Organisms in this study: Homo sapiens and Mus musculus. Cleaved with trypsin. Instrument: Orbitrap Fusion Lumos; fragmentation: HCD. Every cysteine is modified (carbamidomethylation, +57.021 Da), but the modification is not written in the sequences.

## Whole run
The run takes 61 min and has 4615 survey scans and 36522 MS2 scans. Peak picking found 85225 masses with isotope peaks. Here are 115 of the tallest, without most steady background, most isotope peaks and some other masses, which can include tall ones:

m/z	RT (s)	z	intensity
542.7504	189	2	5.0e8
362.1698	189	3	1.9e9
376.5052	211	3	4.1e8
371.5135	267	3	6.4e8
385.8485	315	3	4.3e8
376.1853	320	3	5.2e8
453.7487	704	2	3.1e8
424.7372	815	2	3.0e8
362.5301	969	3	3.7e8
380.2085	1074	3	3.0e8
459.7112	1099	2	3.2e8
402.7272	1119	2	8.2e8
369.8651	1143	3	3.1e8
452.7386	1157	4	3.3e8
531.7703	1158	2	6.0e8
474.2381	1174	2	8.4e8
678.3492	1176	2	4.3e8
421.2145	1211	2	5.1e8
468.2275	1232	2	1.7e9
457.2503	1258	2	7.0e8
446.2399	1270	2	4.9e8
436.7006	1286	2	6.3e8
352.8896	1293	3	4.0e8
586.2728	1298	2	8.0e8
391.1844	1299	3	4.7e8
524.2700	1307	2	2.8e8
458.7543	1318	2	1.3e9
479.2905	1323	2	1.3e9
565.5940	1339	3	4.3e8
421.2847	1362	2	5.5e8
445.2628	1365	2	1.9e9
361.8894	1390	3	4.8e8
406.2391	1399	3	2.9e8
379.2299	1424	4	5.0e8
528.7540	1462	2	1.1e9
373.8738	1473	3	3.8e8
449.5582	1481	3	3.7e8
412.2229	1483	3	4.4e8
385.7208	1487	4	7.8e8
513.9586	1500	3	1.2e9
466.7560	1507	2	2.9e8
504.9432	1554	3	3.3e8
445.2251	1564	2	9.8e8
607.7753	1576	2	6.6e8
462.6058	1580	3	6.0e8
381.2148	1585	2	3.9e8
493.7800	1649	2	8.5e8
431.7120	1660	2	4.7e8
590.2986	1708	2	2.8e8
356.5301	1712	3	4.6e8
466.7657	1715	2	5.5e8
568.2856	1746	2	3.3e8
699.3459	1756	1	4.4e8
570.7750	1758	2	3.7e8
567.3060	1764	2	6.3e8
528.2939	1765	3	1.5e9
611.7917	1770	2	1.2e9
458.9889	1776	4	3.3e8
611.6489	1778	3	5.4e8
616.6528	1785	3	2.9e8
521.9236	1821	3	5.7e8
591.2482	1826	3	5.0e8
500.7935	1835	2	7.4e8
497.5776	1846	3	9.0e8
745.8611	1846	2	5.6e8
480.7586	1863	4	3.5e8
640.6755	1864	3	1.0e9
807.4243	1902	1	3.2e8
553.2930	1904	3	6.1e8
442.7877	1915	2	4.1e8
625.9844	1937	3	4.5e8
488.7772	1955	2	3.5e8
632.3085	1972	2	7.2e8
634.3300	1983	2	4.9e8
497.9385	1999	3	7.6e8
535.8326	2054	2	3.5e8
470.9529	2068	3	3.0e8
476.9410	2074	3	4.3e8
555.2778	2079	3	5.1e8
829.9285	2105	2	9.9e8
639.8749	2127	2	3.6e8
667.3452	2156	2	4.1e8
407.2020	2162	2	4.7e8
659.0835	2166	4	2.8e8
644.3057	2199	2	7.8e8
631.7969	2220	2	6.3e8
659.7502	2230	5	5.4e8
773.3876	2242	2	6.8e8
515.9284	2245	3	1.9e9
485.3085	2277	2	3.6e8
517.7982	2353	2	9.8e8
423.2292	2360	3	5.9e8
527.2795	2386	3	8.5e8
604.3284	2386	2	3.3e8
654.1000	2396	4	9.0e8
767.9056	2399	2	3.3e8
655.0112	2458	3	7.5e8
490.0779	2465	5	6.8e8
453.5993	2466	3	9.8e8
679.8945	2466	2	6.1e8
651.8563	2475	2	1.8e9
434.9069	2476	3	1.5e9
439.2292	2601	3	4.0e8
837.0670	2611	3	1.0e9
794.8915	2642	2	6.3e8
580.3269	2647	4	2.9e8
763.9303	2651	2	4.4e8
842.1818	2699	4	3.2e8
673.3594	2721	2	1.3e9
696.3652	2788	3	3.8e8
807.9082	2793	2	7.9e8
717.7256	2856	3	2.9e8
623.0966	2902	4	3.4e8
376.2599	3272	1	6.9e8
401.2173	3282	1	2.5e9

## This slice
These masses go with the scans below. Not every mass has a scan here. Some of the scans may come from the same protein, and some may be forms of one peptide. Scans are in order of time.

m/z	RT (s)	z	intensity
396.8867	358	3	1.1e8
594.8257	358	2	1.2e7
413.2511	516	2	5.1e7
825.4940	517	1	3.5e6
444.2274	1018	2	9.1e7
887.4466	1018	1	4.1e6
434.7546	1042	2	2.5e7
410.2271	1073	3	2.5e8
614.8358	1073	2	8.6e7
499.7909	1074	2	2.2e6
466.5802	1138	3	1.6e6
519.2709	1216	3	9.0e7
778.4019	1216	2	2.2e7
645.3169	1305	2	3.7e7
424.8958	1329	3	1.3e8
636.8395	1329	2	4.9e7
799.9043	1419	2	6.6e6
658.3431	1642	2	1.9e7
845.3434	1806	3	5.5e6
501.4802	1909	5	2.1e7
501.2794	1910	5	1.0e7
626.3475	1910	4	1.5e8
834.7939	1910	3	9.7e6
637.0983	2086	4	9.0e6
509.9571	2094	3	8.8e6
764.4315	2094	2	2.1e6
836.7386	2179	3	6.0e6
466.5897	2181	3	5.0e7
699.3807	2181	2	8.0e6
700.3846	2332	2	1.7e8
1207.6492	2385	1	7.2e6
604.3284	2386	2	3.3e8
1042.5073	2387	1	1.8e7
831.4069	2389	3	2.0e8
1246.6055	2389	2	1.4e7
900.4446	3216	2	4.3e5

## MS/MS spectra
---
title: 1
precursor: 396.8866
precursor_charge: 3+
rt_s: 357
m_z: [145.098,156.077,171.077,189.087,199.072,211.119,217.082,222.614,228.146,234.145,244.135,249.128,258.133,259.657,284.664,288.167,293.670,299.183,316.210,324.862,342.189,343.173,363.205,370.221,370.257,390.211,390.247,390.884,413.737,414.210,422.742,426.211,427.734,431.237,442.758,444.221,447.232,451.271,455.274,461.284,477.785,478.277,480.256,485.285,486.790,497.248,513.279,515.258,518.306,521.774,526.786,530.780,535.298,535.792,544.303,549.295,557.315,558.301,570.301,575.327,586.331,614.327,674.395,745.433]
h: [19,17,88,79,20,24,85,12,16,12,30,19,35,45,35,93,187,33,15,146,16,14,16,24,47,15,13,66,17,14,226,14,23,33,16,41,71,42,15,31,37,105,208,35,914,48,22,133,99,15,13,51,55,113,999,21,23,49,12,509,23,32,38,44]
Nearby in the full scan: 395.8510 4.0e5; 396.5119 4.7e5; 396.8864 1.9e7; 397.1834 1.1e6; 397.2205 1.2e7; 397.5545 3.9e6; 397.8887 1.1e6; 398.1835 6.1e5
Fragment ions: 234.145 y2+ +SK, 390.247 y3+ +R, 461.284 y4+ +A, 518.306 y5+ +G, 259.657 y5++, 575.327 y6+ +G, 288.167 y6++, 674.395 y7+ +V, 745.433 y8+ +A, 451.271 y9++ +R, 486.790 y10++ +A, 324.862 y10+++, 544.303 y11++ +D, 363.205 y11+++, 217.082 b2+ +TD, 444.221 b4+ +AR, 222.614 b4++, 515.258 b5+ +A, 258.133 b5++, 614.327 b6+ +V, 521.774 b11++, 557.315 y6-H2O+, 558.301 y6-NH3+, 442.758 y9-NH3++, 477.785 y10-H2O++, 478.277 y10-NH3++, 535.298 y11-H2O++, 535.792 y11-NH3++, 199.072 b2-H2O+, 426.211 b4-H2O+, 497.248 b5-H2O+, 249.128 b5-H2O++, 189.087 a2+, 586.331 a6+, 390.884 prec-H2O+++, 228.146 AR internal, 299.183 ARA internal, 342.189 GGAR internal, 343.173 DAR internal, 414.210 DARA internal
Top hit: TDARAVGGARSK
P(correct): 0.99
Source protein: G-protein coupled receptor-associated sorting protein 2 (GPRASP2, Q96D09)

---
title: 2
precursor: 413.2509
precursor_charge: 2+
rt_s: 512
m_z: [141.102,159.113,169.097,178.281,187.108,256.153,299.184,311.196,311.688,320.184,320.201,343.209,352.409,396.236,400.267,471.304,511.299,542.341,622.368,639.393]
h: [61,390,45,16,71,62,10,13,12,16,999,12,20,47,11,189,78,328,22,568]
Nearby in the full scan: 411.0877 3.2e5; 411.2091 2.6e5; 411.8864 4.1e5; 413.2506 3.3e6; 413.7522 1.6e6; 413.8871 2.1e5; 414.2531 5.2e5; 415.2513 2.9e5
Fragment ions: 400.267 y3+ +RPK, 471.304 y4+ +A, 542.341 y5+ +A, 639.393 y6+ +P, 320.201 y6++, 187.108 b2+ +SV, 622.368 y6-NH3+, 311.688 y6-NH3++, 169.097 b2-H2O+, 159.113 a2+, 299.184 AAR internal, 396.236 PAAR internal
Top hit: SVPAARPK
P(correct): 0.99
Source protein: G-protein coupled receptor-associated sorting protein 2 (GPRASP2, Q96D09)

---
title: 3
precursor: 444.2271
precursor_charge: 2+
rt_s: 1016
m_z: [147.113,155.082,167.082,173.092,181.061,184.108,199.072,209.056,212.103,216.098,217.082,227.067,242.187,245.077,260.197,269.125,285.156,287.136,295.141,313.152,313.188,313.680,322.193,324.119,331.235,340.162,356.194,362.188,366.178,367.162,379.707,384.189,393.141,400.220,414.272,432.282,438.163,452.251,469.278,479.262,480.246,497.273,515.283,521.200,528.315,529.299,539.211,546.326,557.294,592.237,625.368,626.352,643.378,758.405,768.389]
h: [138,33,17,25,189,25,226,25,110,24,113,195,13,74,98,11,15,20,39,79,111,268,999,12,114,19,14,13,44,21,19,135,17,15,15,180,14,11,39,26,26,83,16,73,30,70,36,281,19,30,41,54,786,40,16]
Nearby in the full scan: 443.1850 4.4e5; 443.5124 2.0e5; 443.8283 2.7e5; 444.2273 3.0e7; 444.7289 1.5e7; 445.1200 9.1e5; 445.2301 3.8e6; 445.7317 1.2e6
Fragment ions: 147.113 y1+ +K, 260.197 y2+ +L, 331.235 y3+ +A, 432.282 y4+ +T, 546.326 y5+ +N, 643.378 y6+ +P, 322.193 y6++, 758.405 y7+ +D, 379.707 y7++, 245.077 b2+ +ED, 242.187 y2-H2O+, 414.272 y4-H2O+, 528.315 y5-H2O+, 529.299 y5-NH3+, 625.368 y6-H2O+, 626.352 y6-NH3+, 313.188 y6-H2O++, 313.680 y6-NH3++, 227.067 b2-H2O+, 324.119 b3-H2O+, 438.163 b4-H2O+, 539.211 b5-H2O+, 217.082 a2+, 155.082 TA-H2O internal, 173.092 TA internal, 184.108 PN-CO internal, 212.103 PN internal, 216.098 NT internal, 269.125 NTA-H2O internal, 287.136 NTA internal, 295.141 PNT-H2O internal, 313.152 PNT internal, 384.189 PNTA internal, 400.220 NTAL internal, 497.273 PNTAL internal
Top hit: EDPNTALK
P(correct): 0.99
Source protein: G-protein coupled receptor-associated sorting protein 2 (GPRASP2, Q96D09)

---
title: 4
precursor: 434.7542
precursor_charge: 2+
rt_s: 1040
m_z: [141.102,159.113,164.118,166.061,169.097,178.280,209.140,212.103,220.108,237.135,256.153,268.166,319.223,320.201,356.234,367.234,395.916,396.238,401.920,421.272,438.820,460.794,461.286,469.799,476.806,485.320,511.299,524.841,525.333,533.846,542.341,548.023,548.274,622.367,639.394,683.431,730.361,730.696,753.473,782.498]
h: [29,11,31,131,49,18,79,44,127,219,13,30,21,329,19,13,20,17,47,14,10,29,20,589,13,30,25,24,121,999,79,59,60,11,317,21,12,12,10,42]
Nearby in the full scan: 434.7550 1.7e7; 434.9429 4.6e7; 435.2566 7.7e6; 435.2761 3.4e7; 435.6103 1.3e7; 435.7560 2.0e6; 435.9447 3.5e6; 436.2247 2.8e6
Fragment ions: 542.341 y5+, 639.394 y6+ +P, 320.201 y6++, 622.367 y6-NH3+, 212.103 b2-H2O+, 268.166 VPA internal, 396.238 PAAR internal
Top hit: (+43.01)-SVPAARPK
P(correct): 0.30
Alternatives: another sequence or form, 0.70
Source protein: G-protein coupled receptor-associated sorting protein 2 (GPRASP2, Q96D09), if the peptide is right

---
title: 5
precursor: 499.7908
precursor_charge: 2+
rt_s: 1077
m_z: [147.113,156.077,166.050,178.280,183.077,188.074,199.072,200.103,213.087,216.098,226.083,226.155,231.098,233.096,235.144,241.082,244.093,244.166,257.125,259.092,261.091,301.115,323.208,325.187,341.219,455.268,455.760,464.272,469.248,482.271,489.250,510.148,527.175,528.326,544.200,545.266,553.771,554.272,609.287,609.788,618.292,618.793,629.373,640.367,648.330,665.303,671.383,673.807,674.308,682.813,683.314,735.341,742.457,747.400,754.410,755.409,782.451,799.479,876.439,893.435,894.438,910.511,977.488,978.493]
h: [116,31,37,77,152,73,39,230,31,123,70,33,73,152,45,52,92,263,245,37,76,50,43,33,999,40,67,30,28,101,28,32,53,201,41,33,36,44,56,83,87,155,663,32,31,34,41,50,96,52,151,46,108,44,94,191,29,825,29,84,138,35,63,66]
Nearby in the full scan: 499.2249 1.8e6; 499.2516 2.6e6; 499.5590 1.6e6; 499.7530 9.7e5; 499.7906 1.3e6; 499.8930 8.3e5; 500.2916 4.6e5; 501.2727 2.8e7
Fragment ions: 147.113 y1+ +K, 244.166 y2+ +P, 528.326 y5+ +GAR, 629.373 y6+ +T, 742.457 y7+ +I, 799.479 y8+ +G, 464.272 y9++ +Q, 200.103 b2+ +AQ, 257.125 b3+ +G, 755.409 b8+, 226.155 y2-H2O+, 782.451 y8-NH3+, 910.511 y9-NH3+, 455.268 y9-H2O++, 455.760 y9-NH3++, 183.077 b2-NH3+
Top hit: AQGITGARPK
P(correct): 0.99
Source protein: G-protein coupled receptor-associated sorting protein 2 (GPRASP2, Q96D09)

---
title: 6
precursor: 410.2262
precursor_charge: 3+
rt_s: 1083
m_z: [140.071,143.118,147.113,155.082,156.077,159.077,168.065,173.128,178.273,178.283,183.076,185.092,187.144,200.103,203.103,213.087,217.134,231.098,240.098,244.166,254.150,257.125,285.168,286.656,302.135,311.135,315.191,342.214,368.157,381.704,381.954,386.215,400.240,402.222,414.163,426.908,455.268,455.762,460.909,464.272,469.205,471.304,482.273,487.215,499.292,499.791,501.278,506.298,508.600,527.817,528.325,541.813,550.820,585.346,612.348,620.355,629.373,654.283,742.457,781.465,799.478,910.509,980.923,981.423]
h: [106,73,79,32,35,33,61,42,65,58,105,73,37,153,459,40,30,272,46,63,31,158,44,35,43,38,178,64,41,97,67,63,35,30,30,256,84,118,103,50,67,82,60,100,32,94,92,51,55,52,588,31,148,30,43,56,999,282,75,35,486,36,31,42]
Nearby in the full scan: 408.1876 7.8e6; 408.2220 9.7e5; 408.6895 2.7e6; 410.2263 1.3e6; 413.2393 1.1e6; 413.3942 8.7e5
Compared with scan 5, the neutral mass is about 230.09 Da heavier. The two peak together, so the shorter may have broken off the longer in the ion source. Shared peaks include that scan's y1+, y2+, y5+, y6+, y7+, y8+ and y9++. Shifted by that mass: that scan's b3+ to 487.215 (b5+ here).
Fragment ions: 147.113 y1+ +K, 244.166 y2+ +P, 471.304 y4+ +AR, 528.325 y5+ +G, 629.373 y6+ +T, 315.191 y6++, 742.457 y7+ +I, 799.478 y8+ +G, 400.240 y8++, 464.272 y9++ +Q, 499.791 y10++ +A, 231.098 b2+ +TE, 302.135 b3+ +A, 487.215 b5+ +QG, 612.348 y6-NH3+, 781.465 y8-H2O+, 910.509 y9-NH3+, 455.268 y9-H2O++, 455.762 y9-NH3++, 213.087 b2-H2O+, 469.205 b5-H2O+, 203.103 a2+, 159.077 TG internal, 200.103 AQ internal, 257.125 AQG internal, 285.168 GAR internal, 386.215 TGAR internal
Top hit: TEAQGITGARPK
P(correct): 0.99
Source protein: G-protein coupled receptor-associated sorting protein 2 (GPRASP2, Q96D09)

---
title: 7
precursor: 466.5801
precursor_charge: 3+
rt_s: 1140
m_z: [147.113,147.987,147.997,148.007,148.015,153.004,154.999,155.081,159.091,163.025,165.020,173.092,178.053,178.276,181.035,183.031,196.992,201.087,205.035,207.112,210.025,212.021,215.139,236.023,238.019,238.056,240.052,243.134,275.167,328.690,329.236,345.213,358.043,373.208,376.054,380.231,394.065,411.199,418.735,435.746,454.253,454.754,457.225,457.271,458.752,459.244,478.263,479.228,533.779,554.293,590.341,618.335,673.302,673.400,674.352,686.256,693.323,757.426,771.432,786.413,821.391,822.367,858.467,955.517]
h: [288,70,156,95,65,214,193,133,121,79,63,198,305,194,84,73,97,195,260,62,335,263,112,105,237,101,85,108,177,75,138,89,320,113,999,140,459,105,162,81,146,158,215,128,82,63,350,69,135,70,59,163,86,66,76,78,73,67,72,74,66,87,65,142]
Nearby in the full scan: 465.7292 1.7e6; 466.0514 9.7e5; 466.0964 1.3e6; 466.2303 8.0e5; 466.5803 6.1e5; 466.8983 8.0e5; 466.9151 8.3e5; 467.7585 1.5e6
Fragment ions: 147.113 y1+ +K, 373.208 y3+ +PE, 771.432 y7+, 858.467 y8+ +S, 955.517 y9+ +P, 478.263 y9++, 201.087 b2+ +AE, 533.779 y10-H2O++, 173.092 a2+
Top hit: AEIEPSAQAKPEK
P(correct): 0.99
Source protein: G-protein coupled receptor-associated sorting protein 2 (GPRASP2, Q96D09)

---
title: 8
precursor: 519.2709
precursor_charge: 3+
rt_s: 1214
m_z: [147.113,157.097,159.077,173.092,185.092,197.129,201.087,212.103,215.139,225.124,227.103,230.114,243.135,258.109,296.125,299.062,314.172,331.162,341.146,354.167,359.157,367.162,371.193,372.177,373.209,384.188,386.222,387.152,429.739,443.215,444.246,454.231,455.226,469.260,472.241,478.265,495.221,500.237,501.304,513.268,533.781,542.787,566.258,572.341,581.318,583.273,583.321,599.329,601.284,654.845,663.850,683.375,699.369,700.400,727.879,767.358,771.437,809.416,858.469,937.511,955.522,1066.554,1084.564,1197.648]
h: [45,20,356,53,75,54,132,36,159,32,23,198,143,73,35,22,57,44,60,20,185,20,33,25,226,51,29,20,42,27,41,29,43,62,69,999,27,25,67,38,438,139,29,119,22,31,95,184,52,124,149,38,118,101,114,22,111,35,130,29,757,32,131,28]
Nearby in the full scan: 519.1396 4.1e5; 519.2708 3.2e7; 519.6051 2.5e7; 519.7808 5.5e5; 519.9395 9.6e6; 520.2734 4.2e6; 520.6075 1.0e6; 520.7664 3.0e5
Against scan 7, the neutral mass is about 158.07 Da heavier. Shared peaks include scan 7's y1+, y3+, y7+, y8+, y9+ and y9++. Shifted by that mass: scan 7's b2+ to 359.157 (b4+ here).
Fragment ions: 147.113 y1+ +K, 373.209 y3+ +PE, 501.304 y4+ +K, 572.341 y5+ +A, 700.400 y6+ +Q, 771.437 y7+ +A, 386.222 y7++, 858.469 y8+ +S, 429.739 y8++, 955.522 y9+ +P, 478.265 y9++, 1084.564 y10+ +E, 542.787 y10++, 1197.648 y11+ +I, 599.329 y11++, 663.850 y12++ +E, 699.369 y13++ +A, 727.879 y14++ +G, 159.077 b2+ +TG, 230.114 b3+ +A, 359.157 b4+ +E, 472.241 b5+ +I, 601.284 b6+ +E, 683.375 y6-NH3+, 937.511 y9-H2O+, 469.260 y9-H2O++, 1066.554 y10-H2O+, 533.781 y10-H2O++, 654.845 y12-H2O++, 212.103 b3-H2O+, 341.146 b4-H2O+, 454.231 b5-H2O+, 583.273 b6-H2O+, 767.358 b8-H2O+, 331.162 a4+, 444.246 a5+, 513.268 prec-H2O+++, 157.097 PS-CO internal, 173.092 AE-CO internal, 185.092 PS internal, 201.087 AE internal, 215.139 EI-CO internal, 225.124 EI-H2O internal, 227.103 EP internal, 243.135 EI internal, 258.109 GAE internal, 314.172 AEI internal, 354.167 EIE-H2O internal, 371.193 GAEI internal, 372.177 EIE internal, 384.188 PSAQ internal, 443.215 AEIE internal, 455.226 PSAQA internal, 583.321 PSAQAK internal
Top hit: TGAEIEPSAQAKPEK
P(correct): 0.99
Source protein: G-protein coupled receptor-associated sorting protein 2 (GPRASP2, Q96D09)

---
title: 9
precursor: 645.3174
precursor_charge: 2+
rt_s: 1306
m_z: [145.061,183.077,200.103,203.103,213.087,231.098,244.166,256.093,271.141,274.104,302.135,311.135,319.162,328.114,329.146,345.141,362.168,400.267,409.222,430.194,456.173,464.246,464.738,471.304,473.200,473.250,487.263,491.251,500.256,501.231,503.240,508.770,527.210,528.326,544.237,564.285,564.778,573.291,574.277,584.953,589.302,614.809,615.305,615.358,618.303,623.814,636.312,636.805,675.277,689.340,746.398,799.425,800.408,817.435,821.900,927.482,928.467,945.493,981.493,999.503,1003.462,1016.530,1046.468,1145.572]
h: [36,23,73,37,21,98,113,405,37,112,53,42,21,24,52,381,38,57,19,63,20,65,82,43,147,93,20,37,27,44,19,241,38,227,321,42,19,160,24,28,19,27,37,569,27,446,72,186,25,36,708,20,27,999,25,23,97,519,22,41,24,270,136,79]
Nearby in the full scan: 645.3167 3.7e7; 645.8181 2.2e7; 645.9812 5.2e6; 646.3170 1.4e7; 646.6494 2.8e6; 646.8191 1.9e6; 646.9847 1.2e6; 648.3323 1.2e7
Fragment ions: 244.166 y2+ +PK, 400.267 y3+ +R, 471.304 y4+ +A, 528.326 y5+ +G, 615.358 y6+ +S, 746.398 y7+ +M, 817.435 y8+ +A, 409.222 y8++, 945.493 y9+ +Q, 473.250 y9++, 1016.530 y10+ +A, 508.770 y10++, 1145.572 y11+ +E, 573.291 y11++, 145.061 b1+ +(+43.01)-T, 274.104 b2+ +E, 345.141 b3+ +A, 473.200 b4+ +Q, 544.237 b5+ +A, 675.277 b6+ +M, 1046.468 b10+, 799.425 y8-H2O+, 800.408 y8-NH3+, 927.482 y9-H2O+, 928.467 y9-NH3+, 464.246 y9-H2O++, 464.738 y9-NH3++, 999.503 y10-NH3+, 500.256 y10-NH3++, 564.285 y11-H2O++, 564.778 y11-NH3++, 256.093 b2-H2O+, 456.173 b4-NH3+, 527.210 b5-NH3+, 636.312 prec-H2O++, 636.805 prec-NH3++, 200.103 AQ internal, 271.141 AQA internal, 311.135 EAQ-H2O internal, 329.146 EAQ internal
Top hit: (+43.01)-TEAQAMSGARPK
P(correct): 0.90
Source protein: G-protein coupled receptor-associated sorting protein 2 (GPRASP2, Q96D09)

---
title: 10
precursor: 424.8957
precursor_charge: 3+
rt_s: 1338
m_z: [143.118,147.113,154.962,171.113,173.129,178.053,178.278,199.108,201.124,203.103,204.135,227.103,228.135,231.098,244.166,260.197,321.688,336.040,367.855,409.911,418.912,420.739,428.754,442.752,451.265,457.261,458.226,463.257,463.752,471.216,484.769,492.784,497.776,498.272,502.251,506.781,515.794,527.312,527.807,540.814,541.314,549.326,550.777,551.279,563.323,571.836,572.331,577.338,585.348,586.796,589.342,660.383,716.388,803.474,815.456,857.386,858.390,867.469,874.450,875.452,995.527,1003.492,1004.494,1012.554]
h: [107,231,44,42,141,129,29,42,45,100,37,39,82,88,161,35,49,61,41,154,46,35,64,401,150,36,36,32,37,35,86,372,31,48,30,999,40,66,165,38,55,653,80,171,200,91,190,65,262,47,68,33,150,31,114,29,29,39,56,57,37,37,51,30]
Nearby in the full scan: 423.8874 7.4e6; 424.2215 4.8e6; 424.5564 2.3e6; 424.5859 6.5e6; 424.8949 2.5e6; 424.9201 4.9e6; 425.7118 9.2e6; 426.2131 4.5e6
Fragment ions: 147.113 y1+ +K, 244.166 y2+ +P, 585.348 y6+, 716.388 y7+ +M, 815.456 y8+ +V, 231.098 b2+ +TE, 458.226 b4+ +VQ, 463.752 y9-NH3++, 203.103 a2+
Top hit: TEVQVMGGARPK
P(correct): 0.99
Source protein: G-protein coupled receptor-associated sorting protein 2 (GPRASP2, Q96D09)

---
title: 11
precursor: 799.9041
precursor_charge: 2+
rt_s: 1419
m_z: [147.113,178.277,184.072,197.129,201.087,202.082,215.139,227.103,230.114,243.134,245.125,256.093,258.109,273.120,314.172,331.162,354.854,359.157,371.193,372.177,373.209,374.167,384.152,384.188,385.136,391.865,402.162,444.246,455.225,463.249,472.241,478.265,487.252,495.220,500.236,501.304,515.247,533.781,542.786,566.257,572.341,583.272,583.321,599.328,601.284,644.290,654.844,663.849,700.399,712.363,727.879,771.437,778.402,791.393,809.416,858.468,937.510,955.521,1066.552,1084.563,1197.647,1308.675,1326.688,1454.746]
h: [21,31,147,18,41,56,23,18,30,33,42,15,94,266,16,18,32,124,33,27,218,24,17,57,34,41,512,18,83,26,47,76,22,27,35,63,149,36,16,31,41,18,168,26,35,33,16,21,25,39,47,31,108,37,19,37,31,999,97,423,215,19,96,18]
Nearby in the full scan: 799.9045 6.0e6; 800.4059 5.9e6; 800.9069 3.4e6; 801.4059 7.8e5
Compared with scan 8, this peptide measures about 43.00 Da heavier. Recurring here: that scan's y9+, y9++, y10+, y10++, y11+, y11++, y12++ and y14++. Shifted by that mass: that scan's b2+ to 202.082, b3+ to 273.120, b4+ to 402.162, b5+ to 515.247, b6+ to 644.290.
Fragment ions: 147.113 y1+ +K, 373.209 y3+ +PE, 501.304 y4+ +K, 572.341 y5+ +A, 700.399 y6+ +Q, 771.437 y7+ +A, 858.468 y8+ +S, 955.521 y9+ +P, 478.265 y9++, 1084.563 y10+ +E, 542.786 y10++, 1197.647 y11+ +I, 599.328 y11++, 1326.688 y12+ +E, 663.849 y12++, 1454.746 y14+ +GA, 727.879 y14++, 202.082 b2+ +(+43.01)-TG, 273.120 b3+ +A, 402.162 b4+ +E, 515.247 b5+ +I, 644.290 b6+ +E, 937.510 y9-H2O+, 1066.552 y10-H2O+, 533.781 y10-H2O++, 1308.675 y12-H2O+, 654.844 y12-H2O++, 184.072 b2-H2O+, 384.152 b4-H2O+, 245.125 a3+, 374.167 a4+, 487.252 a5+, 791.393 prec-NH3++, 201.087 AE internal, 215.139 EI-CO internal, 227.103 EP internal, 243.134 EI internal, 258.109 GAE internal, 314.172 AEI internal, 371.193 GAEI internal, 372.177 EIE internal, 384.188 PSAQ internal, 455.225 PSAQA internal, 583.321 PSAQAK internal
Top hit: (+43.01)-TGAEIEPSAQAKPEK
P(correct): 0.90
Source protein: G-protein coupled receptor-associated sorting protein 2 (GPRASP2, Q96D09)

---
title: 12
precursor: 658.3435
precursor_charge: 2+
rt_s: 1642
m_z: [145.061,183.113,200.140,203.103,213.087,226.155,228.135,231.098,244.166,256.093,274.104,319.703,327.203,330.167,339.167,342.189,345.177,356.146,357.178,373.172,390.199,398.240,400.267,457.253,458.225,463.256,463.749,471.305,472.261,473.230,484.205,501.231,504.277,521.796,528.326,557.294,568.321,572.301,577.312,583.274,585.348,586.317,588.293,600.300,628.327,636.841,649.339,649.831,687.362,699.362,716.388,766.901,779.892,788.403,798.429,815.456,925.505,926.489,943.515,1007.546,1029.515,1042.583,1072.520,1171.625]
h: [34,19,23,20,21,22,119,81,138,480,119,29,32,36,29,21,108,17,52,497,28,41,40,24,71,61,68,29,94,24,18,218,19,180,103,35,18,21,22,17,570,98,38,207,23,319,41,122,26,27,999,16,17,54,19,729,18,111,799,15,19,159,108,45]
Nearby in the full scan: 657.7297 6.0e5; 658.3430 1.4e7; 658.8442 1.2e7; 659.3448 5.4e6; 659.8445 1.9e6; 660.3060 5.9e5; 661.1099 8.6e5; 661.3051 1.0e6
Relative to scan 10, this peptide measures about 43.01 Da heavier. Shared peaks include that scan's y2+, y6+, y7+ and y8+. Moved by the same mass: scan 10's b2+ to 274.104, b4+ to 501.231.
Fragment ions: 244.166 y2+ +PK, 400.267 y3+ +R, 471.305 y4+ +A, 528.326 y5+ +G, 585.348 y6+ +G, 716.388 y7+ +M, 815.456 y8+ +V, 943.515 y9+ +Q, 472.261 y9++, 1042.583 y10+ +V, 521.796 y10++, 1171.625 y11+ +E, 586.317 y11++, 145.061 b1+ +(+43.01)-T, 274.104 b2+ +E, 373.172 b3+ +V, 501.231 b4+ +Q, 600.300 b5+ +V, 1072.520 b10+, 226.155 y2-H2O+, 568.321 y6-NH3+, 699.362 y7-NH3+, 798.429 y8-NH3+, 926.489 y9-NH3+, 463.749 y9-NH3++, 577.312 y11-H2O++, 256.093 b2-H2O+, 484.205 b4-NH3+, 583.274 b5-NH3+, 345.177 a3+, 572.301 a5+, 649.339 prec-H2O++, 649.831 prec-NH3++, 200.140 VQ-CO internal, 228.135 VQ internal, 327.203 VQV internal, 339.167 EVQ-H2O internal, 342.189 GGAR internal, 357.178 EVQ internal
Top hit: (+43.01)-TEVQVMGGARPK
P(correct): 0.90
Source protein: G-protein coupled receptor-associated sorting protein 2 (GPRASP2, Q96D09)

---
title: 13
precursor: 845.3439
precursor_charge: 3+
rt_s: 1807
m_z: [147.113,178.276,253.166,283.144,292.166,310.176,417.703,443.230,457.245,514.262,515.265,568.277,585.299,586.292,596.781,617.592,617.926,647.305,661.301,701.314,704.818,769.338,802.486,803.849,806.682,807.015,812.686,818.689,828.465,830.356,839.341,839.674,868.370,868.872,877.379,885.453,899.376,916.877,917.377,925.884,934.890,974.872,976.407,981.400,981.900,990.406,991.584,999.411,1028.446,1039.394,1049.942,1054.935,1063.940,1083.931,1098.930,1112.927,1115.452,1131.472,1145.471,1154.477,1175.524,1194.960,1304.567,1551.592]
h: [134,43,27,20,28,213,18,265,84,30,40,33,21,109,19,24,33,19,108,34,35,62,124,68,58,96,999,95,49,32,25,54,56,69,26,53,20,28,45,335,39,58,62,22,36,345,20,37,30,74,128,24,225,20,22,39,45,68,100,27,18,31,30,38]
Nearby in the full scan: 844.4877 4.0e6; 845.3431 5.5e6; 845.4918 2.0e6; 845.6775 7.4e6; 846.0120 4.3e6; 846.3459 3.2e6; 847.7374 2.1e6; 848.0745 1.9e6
Fragment ions: 147.113 y1+ +K, 310.176 y2+ +Y, 457.245 y3+ +F, 586.292 y4+ +E, 701.314 y5+ +D, 830.356 y6+ +E, 885.453 b7+, 443.230 b7++, 596.781 b9++ +CF, 661.301 b10++ +E, 704.818 b11++ +S, 769.338 b12++ +E, 974.872 b15++ +S(+79.97)ED, 1039.394 b16++ +E, 1112.927 b17++ +F, 292.166 y2-H2O+, 568.277 y4-H2O+, 899.376 y7-H3PO4+, 1115.452 y9-H3PO4+, 1551.592 y12-H3PO4+, 1083.931 y17-H3PO4++, 253.166 b2-NH3+, 1175.524 b9-NH3+, 1304.567 b10-NH3+, 803.849 b13-H3PO4++, 868.370 b14-H3PO4++, 925.884 b15-H3PO4++, 990.406 b16-H3PO4++, 1063.940 b17-H3PO4++, 1145.471 b18-H3PO4++, 812.686 prec-H3PO4+++, 839.341 prec-H2O+++, 839.674 prec-NH3+++, 868.872 b14-H3PO4++ 13C
Top hit: LRTNREDCFESES(+79.97)EDEFYK
P(correct): 0.95
Source protein: G-protein coupled receptor-associated sorting protein 2 (GPRASP2, Q96D09)

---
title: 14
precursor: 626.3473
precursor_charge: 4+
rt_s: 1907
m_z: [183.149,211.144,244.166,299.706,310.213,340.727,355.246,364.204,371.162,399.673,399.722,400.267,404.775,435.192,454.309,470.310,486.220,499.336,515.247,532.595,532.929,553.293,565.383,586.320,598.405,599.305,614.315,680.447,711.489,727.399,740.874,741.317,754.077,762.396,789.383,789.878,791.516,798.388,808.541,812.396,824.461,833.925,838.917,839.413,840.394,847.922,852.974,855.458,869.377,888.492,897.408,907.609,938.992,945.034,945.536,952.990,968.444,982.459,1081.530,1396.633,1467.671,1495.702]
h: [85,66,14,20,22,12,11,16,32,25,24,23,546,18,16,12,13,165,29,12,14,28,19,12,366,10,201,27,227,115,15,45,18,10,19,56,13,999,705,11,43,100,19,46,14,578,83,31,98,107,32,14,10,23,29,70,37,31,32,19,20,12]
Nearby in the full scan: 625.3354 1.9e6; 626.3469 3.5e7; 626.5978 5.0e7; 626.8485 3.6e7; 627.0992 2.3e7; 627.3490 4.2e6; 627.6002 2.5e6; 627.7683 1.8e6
Fragment ions: 244.166 y2+ +PK, 400.267 y3+ +R, 499.336 y4+ +V, 598.405 y5+ +V, 299.706 y5++, 711.489 y6+ +L, 808.541 y7+ +P, 404.775 y7++, 907.609 y8+ +V, 454.309 y8++, 824.461 y14++, 852.974 y15++ +G, 888.492 y16++ +A, 945.034 y17++ +I, 515.247 b5+, 614.315 b6+ +V, 727.399 b7+ +I, 364.204 b7++, 399.722 b8++ +A, 855.458 b9+ +G, 740.874 b14++, 798.388 b15++ +D, 532.595 b15+++, 847.922 b16++ +V, 952.990 b18++ +PL, 791.516 y7-NH3+, 789.383 b15-H2O++, 789.878 b15-NH3++, 838.917 b16-H2O++, 839.413 b16-NH3++, 586.320 a6+, 183.149 PL-CO internal, 211.144 PL internal, 310.213 VPL internal, 355.246 VVR internal, 565.383 PLVVR internal, 741.317 PEREND internal, 532.929 b15+++ 13C, 945.536 y17++ 13C
Top hit: KAGEEVIAGPERENDVPLVVRPK
P(correct): 0.99
Source protein: G-protein coupled receptor-associated sorting protein 2 (GPRASP2, Q96D09)

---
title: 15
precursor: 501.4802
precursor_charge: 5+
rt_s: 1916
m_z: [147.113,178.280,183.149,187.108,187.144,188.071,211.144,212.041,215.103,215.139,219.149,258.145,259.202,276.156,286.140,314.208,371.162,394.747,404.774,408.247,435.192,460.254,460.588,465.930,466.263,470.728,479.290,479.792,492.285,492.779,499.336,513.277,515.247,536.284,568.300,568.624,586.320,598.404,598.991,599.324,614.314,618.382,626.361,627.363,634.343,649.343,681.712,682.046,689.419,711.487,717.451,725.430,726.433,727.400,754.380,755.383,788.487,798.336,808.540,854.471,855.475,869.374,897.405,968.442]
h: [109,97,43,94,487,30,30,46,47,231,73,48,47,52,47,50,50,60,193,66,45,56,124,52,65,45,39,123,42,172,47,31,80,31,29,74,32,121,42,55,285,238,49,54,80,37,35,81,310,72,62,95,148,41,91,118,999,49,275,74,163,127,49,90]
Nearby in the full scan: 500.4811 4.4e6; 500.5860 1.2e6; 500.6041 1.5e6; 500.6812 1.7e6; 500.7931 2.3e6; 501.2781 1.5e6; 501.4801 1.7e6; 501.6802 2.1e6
Fragment ions: 147.113 y1+ +K, 499.336 y4+ +VRP, 598.404 y5+ +V, 711.487 y6+ +L, 808.540 y7+ +P, 404.774 y7++, 515.247 b5+, 614.314 b6+ +V, 727.400 b7+ +I, 586.320 a6+
Top hit: KAGEEVIAGPERENDVPLVVRPK selected as M+1
P(correct): 0.90
Source protein: G-protein coupled receptor-associated sorting protein 2 (GPRASP2, Q96D09)

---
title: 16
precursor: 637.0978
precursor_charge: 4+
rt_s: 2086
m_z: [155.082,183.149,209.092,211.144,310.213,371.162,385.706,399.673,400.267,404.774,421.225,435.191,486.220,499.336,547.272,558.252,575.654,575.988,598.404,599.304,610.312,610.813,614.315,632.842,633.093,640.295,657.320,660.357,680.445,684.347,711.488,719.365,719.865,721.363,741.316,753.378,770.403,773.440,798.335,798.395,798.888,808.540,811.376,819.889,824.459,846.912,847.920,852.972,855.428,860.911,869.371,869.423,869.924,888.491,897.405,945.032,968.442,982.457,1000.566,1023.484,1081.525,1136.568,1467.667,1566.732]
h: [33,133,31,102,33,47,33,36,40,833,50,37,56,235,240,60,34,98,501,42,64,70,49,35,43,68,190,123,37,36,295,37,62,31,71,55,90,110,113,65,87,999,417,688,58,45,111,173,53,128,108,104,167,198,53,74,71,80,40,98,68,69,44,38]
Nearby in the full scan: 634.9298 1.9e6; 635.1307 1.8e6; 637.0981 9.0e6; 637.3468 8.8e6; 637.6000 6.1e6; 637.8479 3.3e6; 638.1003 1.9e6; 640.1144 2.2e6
Against scan 14, this peptide measures about 43.00 Da heavier. Shared peaks include that scan's y5+, y6+, y7+, y7++, y14++, y15++, y16++ and y17++. Moved by the same mass, divided by the ion's charge: scan 14's b5+ to 558.252, b6+ to 657.320, b7+ to 770.403, b7++ to 385.706, b8++ to 421.225.
Fragment ions: 400.267 y3+ +RPK, 499.336 y4+ +V, 598.404 y5+ +V, 711.488 y6+ +L, 808.540 y7+ +P, 404.774 y7++, 824.459 y14++, 852.972 y15++ +G, 888.491 y16++ +A, 945.032 y17++ +I, 558.252 b5+, 657.320 b6+ +V, 770.403 b7+ +I, 385.706 b7++, 421.225 b8++ +A, 819.889 b15++, 869.423 b16++ +V, 640.295 b6-NH3+, 753.378 b7-NH3+, 811.376 b15-NH3++, 860.911 b16-NH3++, 632.842 prec-NH3++++, 155.082 GP internal, 183.149 PL-CO internal, 211.144 PL internal, 310.213 VPL internal, 741.316 PEREND internal, 633.093 prec-NH3++++ 13C, 869.924 b16++ 13C
Top hit: (+43.01)-KAGEEVIAGPERENDVPLVVRPK
P(correct): 0.75
Alternatives: another sequence or form, 0.25
Source protein: G-protein coupled receptor-associated sorting protein 2 (GPRASP2, Q96D09), if the peptide is right

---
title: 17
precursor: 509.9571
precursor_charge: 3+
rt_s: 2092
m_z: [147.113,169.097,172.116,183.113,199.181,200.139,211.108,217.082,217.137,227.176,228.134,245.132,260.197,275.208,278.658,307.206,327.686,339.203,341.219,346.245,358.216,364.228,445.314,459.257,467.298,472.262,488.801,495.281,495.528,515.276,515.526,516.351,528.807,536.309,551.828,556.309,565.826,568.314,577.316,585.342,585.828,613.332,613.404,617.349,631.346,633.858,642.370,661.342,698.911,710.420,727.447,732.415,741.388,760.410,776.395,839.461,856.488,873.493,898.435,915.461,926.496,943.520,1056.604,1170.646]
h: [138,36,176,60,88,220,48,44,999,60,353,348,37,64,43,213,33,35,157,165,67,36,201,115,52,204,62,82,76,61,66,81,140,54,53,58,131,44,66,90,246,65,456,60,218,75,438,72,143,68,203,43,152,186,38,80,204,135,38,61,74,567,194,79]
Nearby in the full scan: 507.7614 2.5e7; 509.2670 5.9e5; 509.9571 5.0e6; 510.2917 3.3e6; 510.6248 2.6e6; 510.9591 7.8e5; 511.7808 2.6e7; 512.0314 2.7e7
Fragment ions: 147.113 y1+ +K, 275.208 y2+ +K, 346.245 y3+ +A, 445.314 y4+ +V, 516.351 y5+ +A, 613.404 y6+ +P, 307.206 y6++, 727.447 y7+ +N, 364.228 y7++, 856.488 y8+ +E, 943.520 y9+ +S, 1056.604 y10+ +L, 528.807 y10++, 1170.646 y11+ +N, 585.828 y11++, 642.370 y12++ +L, 698.911 y13++ +L, 245.132 b2+ +ML, 358.216 b3+ +L, 472.262 b4+ +N, 585.342 b5+ +L, 915.461 b8+ +SEN, 710.420 y7-NH3+, 839.461 y8-NH3+, 926.496 y9-NH3+, 577.316 y11-NH3++, 633.858 y12-NH3++, 568.314 b5-NH3+, 898.435 b8-NH3+, 217.137 a2+, 169.097 PA internal, 199.181 LL-CO internal, 200.139 AK internal, 217.082 SE internal, 227.176 LL internal, 228.134 LN internal, 339.203 PAVA internal, 341.219 LLN internal, 467.298 PAVAK internal
Top hit: MLLNLSENPAVAKK
P(correct): 0.99
Source protein: G-protein coupled receptor-associated sorting protein 2 (GPRASP2, Q96D09)

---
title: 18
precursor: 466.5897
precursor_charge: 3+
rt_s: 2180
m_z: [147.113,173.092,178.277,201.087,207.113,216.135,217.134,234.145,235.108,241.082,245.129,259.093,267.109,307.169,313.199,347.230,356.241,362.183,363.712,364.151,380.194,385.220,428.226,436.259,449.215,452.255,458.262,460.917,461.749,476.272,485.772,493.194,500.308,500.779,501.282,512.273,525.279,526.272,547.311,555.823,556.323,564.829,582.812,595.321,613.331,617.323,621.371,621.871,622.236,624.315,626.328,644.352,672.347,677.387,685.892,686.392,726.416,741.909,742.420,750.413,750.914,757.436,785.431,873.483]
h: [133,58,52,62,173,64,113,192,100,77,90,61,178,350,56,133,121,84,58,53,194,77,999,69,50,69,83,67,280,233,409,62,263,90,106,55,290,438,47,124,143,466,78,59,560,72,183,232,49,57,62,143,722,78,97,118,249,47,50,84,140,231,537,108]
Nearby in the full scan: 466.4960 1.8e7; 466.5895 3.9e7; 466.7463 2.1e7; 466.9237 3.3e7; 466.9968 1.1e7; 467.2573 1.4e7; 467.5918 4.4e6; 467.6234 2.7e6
Fragment ions: 147.113 y1+ +K, 234.145 y2+ +S, 347.230 y3+ +I, 476.272 y4+ +E, 613.331 y5+ +H, 307.169 y5++, 726.416 y6+ +I, 363.712 y6++, 873.483 y7+ +F, 485.772 y8++ +P, 313.199 b2+ +(+43.01)-IR, 428.226 b3+ +D, 525.279 b4+ +P, 672.347 b5+ +F, 785.431 b6+ +I, 461.749 b7++ +H, 526.272 b8++ +E, 582.812 b9++ +I, 626.328 b10++ +S, 216.135 y2-H2O+, 458.262 y4-H2O+, 595.321 y5-H2O+, 617.323 b10-H2O++, 644.352 a5+, 757.436 a6+, 460.917 prec-NH3+++, 217.134 PF-CO internal, 245.129 PF internal, 267.109 HE internal, 362.183 IHE-H2O internal, 380.194 IHE internal, 624.315 PFIHE internal
Top hit: (+43.01)-IRDPFIHEISK
P(correct): 0.85
Alternatives: another sequence or form, 0.15
Source protein: G-protein coupled receptor-associated sorting protein 2 (GPRASP2, Q96D09) (or a close relative)

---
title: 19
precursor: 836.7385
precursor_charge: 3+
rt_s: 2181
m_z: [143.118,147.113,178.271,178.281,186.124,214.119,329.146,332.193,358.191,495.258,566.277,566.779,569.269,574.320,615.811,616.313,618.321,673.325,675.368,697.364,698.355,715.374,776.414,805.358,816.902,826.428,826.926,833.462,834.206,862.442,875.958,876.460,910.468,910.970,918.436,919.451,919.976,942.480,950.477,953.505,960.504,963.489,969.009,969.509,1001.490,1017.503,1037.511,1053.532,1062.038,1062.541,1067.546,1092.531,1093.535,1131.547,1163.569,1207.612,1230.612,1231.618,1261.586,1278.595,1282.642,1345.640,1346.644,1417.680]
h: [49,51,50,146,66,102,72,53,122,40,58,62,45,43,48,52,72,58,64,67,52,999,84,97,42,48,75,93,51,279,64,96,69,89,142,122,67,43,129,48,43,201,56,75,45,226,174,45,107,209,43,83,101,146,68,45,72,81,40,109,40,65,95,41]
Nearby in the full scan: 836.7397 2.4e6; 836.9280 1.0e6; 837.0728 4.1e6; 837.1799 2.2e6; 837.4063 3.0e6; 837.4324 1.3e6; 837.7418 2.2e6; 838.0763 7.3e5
Fragment ions: 147.113 y1+ +K, 332.193 y3+ +GQ, 618.321 y6+ +GTQ, 715.374 y7+ +P, 358.191 y7++, 862.442 y8+ +F, 963.489 y9+ +T, 1092.531 y10+ +E, 1163.569 y11+ +A, 1278.595 y12+ +D, 805.358 b7+, 918.436 b8+ +L, 1017.503 b9+ +V, 1131.547 b10+ +N, 566.277 b10++, 1230.612 b11+ +V, 615.811 b11++, 1345.640 b12+ +D, 673.325 b12++, 697.364 y7-H2O+, 953.505 b9-CH4SO+, 1067.546 b10-CH4SO+, 143.118 a2+, 186.124 VN-CO internal, 214.119 VN internal, 329.146 NVD internal, 569.269 PGTQGQ internal, 566.779 b10++ 13C, 616.313 b11++ 13C, 1093.535 y10+ 13C, 1231.618 b11+ 13C, 1346.644 b12+ 13C
Top hit: GLSM(+15.99)DRELVNVDAETFPGTQGQK
P(correct): 0.99
Source protein: G-protein coupled receptor-associated sorting protein 2 (GPRASP2, Q96D09)

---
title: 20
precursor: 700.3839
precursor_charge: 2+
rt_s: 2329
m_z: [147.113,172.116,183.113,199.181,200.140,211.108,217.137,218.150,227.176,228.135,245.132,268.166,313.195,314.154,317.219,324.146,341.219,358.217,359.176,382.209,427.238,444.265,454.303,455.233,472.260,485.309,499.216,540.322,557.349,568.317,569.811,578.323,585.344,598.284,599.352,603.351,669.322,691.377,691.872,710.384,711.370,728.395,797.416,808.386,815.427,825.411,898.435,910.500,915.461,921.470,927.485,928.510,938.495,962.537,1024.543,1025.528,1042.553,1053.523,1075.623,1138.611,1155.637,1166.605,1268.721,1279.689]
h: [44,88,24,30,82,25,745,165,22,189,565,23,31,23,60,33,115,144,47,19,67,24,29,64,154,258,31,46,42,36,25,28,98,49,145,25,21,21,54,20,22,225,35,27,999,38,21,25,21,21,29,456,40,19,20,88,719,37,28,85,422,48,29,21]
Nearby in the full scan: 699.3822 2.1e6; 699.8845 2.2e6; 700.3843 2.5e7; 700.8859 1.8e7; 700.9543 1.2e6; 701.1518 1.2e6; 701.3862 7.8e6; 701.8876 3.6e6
Relative to scan 17, the neutral mass is about 128.10 Da lighter. Shared peaks include that scan's b2+, b3+, b4+, b5+, b8+ and y1+. Shifted by that mass: scan 17's y3+ to 218.150 (y2+ here), y4+ to 317.219 (y3+ here), y6+ to 485.309 (y5+ here), y7+ to 599.352 (y6+ here), y8+ to 728.395 (y7+ here).
Fragment ions: 147.113 y1+ +K, 218.150 y2+ +A, 317.219 y3+ +V, 485.309 y5+ +PA, 599.352 y6+ +N, 728.395 y7+ +E, 815.427 y8+ +S, 928.510 y9+ +L, 1042.553 y10+ +N, 1155.637 y11+ +L, 578.323 y11++, 1268.721 y12+ +L, 245.132 b2+ +ML, 358.217 b3+ +L, 472.260 b4+ +N, 585.344 b5+ +L, 915.461 b8+ +SEN, 200.140 y2-H2O+, 710.384 y7-H2O+, 711.370 y7-NH3+, 797.416 y8-H2O+, 910.500 y9-H2O+, 1024.543 y10-H2O+, 1025.528 y10-NH3+, 1138.611 y11-NH3+, 569.811 y11-NH3++, 455.233 b4-NH3+, 568.317 b5-NH3+, 898.435 b8-NH3+, 217.137 a2+, 444.265 a4+, 557.349 a5+, 691.377 prec-H2O++, 691.872 prec-NH3++, 199.181 LL-CO internal, 227.176 LL internal, 228.135 LN internal, 268.166 PAV internal, 341.219 LLN internal, 382.209 NPAV internal, 454.303 LLNL internal
Top hit: MLLNLSENPAVAK
P(correct): 0.99
Source protein: G-protein coupled receptor-associated sorting protein 2 (GPRASP2, Q96D09)

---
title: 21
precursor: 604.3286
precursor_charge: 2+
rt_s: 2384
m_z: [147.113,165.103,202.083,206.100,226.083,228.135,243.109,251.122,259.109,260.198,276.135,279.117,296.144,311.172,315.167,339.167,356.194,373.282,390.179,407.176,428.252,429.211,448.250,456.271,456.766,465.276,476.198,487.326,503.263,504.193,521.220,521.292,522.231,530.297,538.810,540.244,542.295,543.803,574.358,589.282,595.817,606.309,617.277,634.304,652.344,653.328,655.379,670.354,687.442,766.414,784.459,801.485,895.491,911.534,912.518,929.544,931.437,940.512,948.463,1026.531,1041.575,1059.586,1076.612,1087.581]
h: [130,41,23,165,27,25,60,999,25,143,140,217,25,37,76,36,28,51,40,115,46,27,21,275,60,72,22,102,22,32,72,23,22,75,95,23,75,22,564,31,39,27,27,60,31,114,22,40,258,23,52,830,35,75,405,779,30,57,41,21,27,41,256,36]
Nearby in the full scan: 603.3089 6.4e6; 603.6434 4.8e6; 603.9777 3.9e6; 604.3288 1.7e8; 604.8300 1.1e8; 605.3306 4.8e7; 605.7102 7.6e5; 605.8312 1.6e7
Fragment ions: 147.113 y1+ +K, 260.198 y2+ +I, 373.282 y3+ +I, 487.326 y4+ +N, 574.358 y5+ +S, 687.442 y6+ +I, 801.485 y7+ +N, 929.544 y8+ +Q, 465.276 y8++, 1076.612 y9+ +F, 538.810 y9++, 279.117 b2+ +MF, 407.176 b3+ +Q, 521.220 b4+ +N, 634.304 b5+ +I, 948.463 b8+ +SNI, 784.459 y7-NH3+, 911.534 y8-H2O+, 912.518 y8-NH3+, 456.271 y8-H2O++, 456.766 y8-NH3++, 1059.586 y9-NH3+, 530.297 y9-NH3++, 504.193 b4-NH3+, 617.277 b5-NH3+, 931.437 b8-NH3+, 251.122 a2+, 606.309 a5+, 595.817 prec-NH3++, 202.083 SN internal, 228.135 NI internal, 243.109 QN internal, 276.135 FQ internal, 315.167 NIS internal, 356.194 QNI internal, 390.179 FQN internal, 428.252 ISNI internal, 429.211 NISN internal, 503.263 FQNI internal
Top hit: MFQNISNIIK
P(correct): 0.99
Source protein: G-protein coupled receptor-associated sorting protein 2 (GPRASP2, Q96D09)

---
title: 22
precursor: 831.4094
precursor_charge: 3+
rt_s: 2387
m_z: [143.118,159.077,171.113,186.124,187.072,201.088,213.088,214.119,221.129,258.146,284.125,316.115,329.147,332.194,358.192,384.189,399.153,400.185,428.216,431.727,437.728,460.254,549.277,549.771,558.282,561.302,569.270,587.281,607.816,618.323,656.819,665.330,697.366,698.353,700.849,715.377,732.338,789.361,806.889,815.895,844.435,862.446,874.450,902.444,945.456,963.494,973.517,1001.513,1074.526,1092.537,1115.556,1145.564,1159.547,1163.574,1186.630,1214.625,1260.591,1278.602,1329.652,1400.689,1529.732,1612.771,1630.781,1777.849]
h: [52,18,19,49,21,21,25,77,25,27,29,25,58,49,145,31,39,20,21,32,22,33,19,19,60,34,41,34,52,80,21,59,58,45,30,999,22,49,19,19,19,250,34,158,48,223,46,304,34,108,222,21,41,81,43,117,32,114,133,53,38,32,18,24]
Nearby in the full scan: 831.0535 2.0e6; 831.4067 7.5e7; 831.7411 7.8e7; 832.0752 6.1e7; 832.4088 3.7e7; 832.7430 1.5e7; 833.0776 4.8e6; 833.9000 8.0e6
Relative to scan 19, this peptide measures about 15.99 Da lighter. The peaks in common include scan 19's y6+, y7+, y7++, y8+, y9+, y10+, y11+ and y12+. Moved by the same mass, divided by the ion's charge: that scan's b7+ to 789.361, b8+ to 902.444, b9+ to 1001.513, b10+ to 1115.556, b10++ to 558.282.
Fragment ions: 332.194 y3+ +GQK, 460.254 y4+ +Q, 561.302 y5+ +T, 618.323 y6+ +G, 715.377 y7+ +P, 358.192 y7++, 862.446 y8+ +F, 431.727 y8++, 963.494 y9+ +T, 1092.537 y10+ +E, 1163.574 y11+ +A, 1278.602 y12+ +D, 171.113 b2+ +GL, 258.146 b3+ +S, 789.361 b7+, 902.444 b8+ +L, 1001.513 b9+ +V, 1115.556 b10+ +N, 558.282 b10++, 1214.625 b11+ +V, 607.816 b11++, 1329.652 b12+ +D, 665.330 b12++, 1400.689 b13+ +A, 700.849 b13++, 1529.732 b14+ +E, 1630.781 b15+ +T, 815.895 b15++, 1777.849 b16+ +F, 697.366 y7-H2O+, 698.353 y7-NH3+, 844.435 y8-H2O+, 1074.526 y10-H2O+, 1145.564 y11-H2O+, 1260.591 y12-H2O+, 549.277 b10-H2O++, 549.771 b10-NH3++, 656.819 b12-NH3++, 1612.771 b15-H2O+, 806.889 b15-H2O++, 143.118 a2+, 874.450 a8+, 973.517 a9+, 1186.630 a11+, 159.077 GT internal, 186.124 VN-CO internal, 187.072 DA internal, 201.088 AE internal, 214.119 VN internal, 316.115 DAE internal, 329.147 NVD internal, 384.189 PGTQ internal, 400.185 NVDA internal, 428.216 VNVD internal, 569.270 PGTQGQ internal
Top hit: GLSMDRELVNVDAETFPGTQGQK
P(correct): 0.99
Source protein: G-protein coupled receptor-associated sorting protein 2 (GPRASP2, Q96D09)

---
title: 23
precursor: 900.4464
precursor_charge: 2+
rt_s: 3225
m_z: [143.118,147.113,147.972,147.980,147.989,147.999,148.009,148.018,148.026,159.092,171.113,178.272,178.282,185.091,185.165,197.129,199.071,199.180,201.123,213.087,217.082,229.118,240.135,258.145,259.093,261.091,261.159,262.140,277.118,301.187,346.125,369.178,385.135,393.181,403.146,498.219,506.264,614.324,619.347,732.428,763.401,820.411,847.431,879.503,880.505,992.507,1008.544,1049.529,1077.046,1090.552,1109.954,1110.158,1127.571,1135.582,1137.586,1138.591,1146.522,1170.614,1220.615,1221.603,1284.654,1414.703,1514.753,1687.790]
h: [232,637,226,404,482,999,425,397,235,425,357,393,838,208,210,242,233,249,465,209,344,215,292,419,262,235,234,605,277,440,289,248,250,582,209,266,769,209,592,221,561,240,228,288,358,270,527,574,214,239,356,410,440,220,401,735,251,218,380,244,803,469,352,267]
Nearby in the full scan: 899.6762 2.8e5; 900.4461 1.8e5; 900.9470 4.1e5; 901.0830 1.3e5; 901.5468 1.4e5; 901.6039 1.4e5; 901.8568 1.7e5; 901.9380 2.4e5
Fragment ions: 147.113 y1+ +K, 262.140 y2+ +D, 393.181 y3+ +M, 506.264 y4+ +L, 619.347 y5+ +L, 732.428 y6+ +L, 879.503 y7+ +F, 1008.544 y8+ +E, 1137.586 y9+ +E, 1284.654 y10+ +F, 171.113 b2+ +IG, 258.145 b3+ +S, 240.135 b3-H2O+, 369.178 b4-H2O+, 498.219 b5-H2O+, 143.118 a2+, 346.125 SEE internal, 403.146 GSEE internal
Top hit: IGSEEFEEFLLLMDK
P(correct): 0.99
Source protein: G-protein coupled receptor-associated sorting protein 2 (GPRASP2, Q96D09)

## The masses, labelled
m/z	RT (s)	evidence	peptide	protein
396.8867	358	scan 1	TDARAVGGARSK	GPRASP2
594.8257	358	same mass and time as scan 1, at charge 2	TDARAVGGARSK	GPRASP2
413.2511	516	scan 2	SVPAARPK	GPRASP2
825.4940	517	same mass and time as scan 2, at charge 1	SVPAARPK	GPRASP2
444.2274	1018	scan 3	EDPNTALK	GPRASP2
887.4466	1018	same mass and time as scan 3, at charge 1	EDPNTALK	GPRASP2
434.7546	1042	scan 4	(+43.01)-SVPAARPK (only a guess)	GPRASP2, if the peptide is right
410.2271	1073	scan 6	TEAQGITGARPK	GPRASP2
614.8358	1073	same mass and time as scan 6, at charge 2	TEAQGITGARPK	GPRASP2
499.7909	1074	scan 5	AQGITGARPK	GPRASP2
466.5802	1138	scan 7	AEIEPSAQAKPEK	GPRASP2
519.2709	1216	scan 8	TGAEIEPSAQAKPEK	GPRASP2
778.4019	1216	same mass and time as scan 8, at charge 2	TGAEIEPSAQAKPEK	GPRASP2
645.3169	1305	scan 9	(+43.01)-TEAQAMSGARPK	GPRASP2
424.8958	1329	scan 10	TEVQVMGGARPK	GPRASP2
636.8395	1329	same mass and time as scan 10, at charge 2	TEVQVMGGARPK	GPRASP2
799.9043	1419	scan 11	(+43.01)-TGAEIEPSAQAKPEK	GPRASP2
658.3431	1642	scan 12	(+43.01)-TEVQVMGGARPK	GPRASP2
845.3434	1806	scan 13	LRTNREDCFESES(+79.97)EDEFYK	GPRASP2
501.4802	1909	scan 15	KAGEEVIAGPERENDVPLVVRPK selected as M+1	GPRASP2
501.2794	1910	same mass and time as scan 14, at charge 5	KAGEEVIAGPERENDVPLVVRPK	GPRASP2
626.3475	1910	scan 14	KAGEEVIAGPERENDVPLVVRPK	GPRASP2
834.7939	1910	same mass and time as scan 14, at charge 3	KAGEEVIAGPERENDVPLVVRPK	GPRASP2
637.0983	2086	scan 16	(+43.01)-KAGEEVIAGPERENDVPLVVRPK (uncertain)	GPRASP2, if the peptide is right
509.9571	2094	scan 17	MLLNLSENPAVAKK	GPRASP2
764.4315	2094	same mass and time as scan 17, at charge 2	MLLNLSENPAVAKK	GPRASP2
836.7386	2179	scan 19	GLSM(+15.99)DRELVNVDAETFPGTQGQK	GPRASP2
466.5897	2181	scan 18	(+43.01)-IRDPFIHEISK	GPRASP2 (or a close relative)
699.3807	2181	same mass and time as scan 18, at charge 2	(+43.01)-IRDPFIHEISK	GPRASP2 (or a close relative)
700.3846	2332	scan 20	MLLNLSENPAVAK	GPRASP2
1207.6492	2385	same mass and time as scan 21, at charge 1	MFQNISNIIK	GPRASP2
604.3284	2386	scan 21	MFQNISNIIK	GPRASP2
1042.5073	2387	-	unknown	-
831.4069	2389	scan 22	GLSMDRELVNVDAETFPGTQGQK	GPRASP2
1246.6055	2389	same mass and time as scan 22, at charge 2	GLSMDRELVNVDAETFPGTQGQK	GPRASP2
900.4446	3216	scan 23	IGSEEFEEFLLLMDK	GPRASP2

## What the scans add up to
- Scans 1, 2, 3, 5, 6, 7, 8, 9, 10, 11, 12, 13, 14, 15, 17, 18, 19, 20, 21, 22 and 23: 17 peptides of G-protein coupled receptor-associated sorting protein 2 (GPRASP2, Q96D09). These scans cover residues 2-39, 56-111, 168-190, 318-336, 356-363, 593-618, 741-754 and 783-792 of its 838 residues. 1 of the peptides could also come from a close relative. Scans 4 and 16 may belong here too.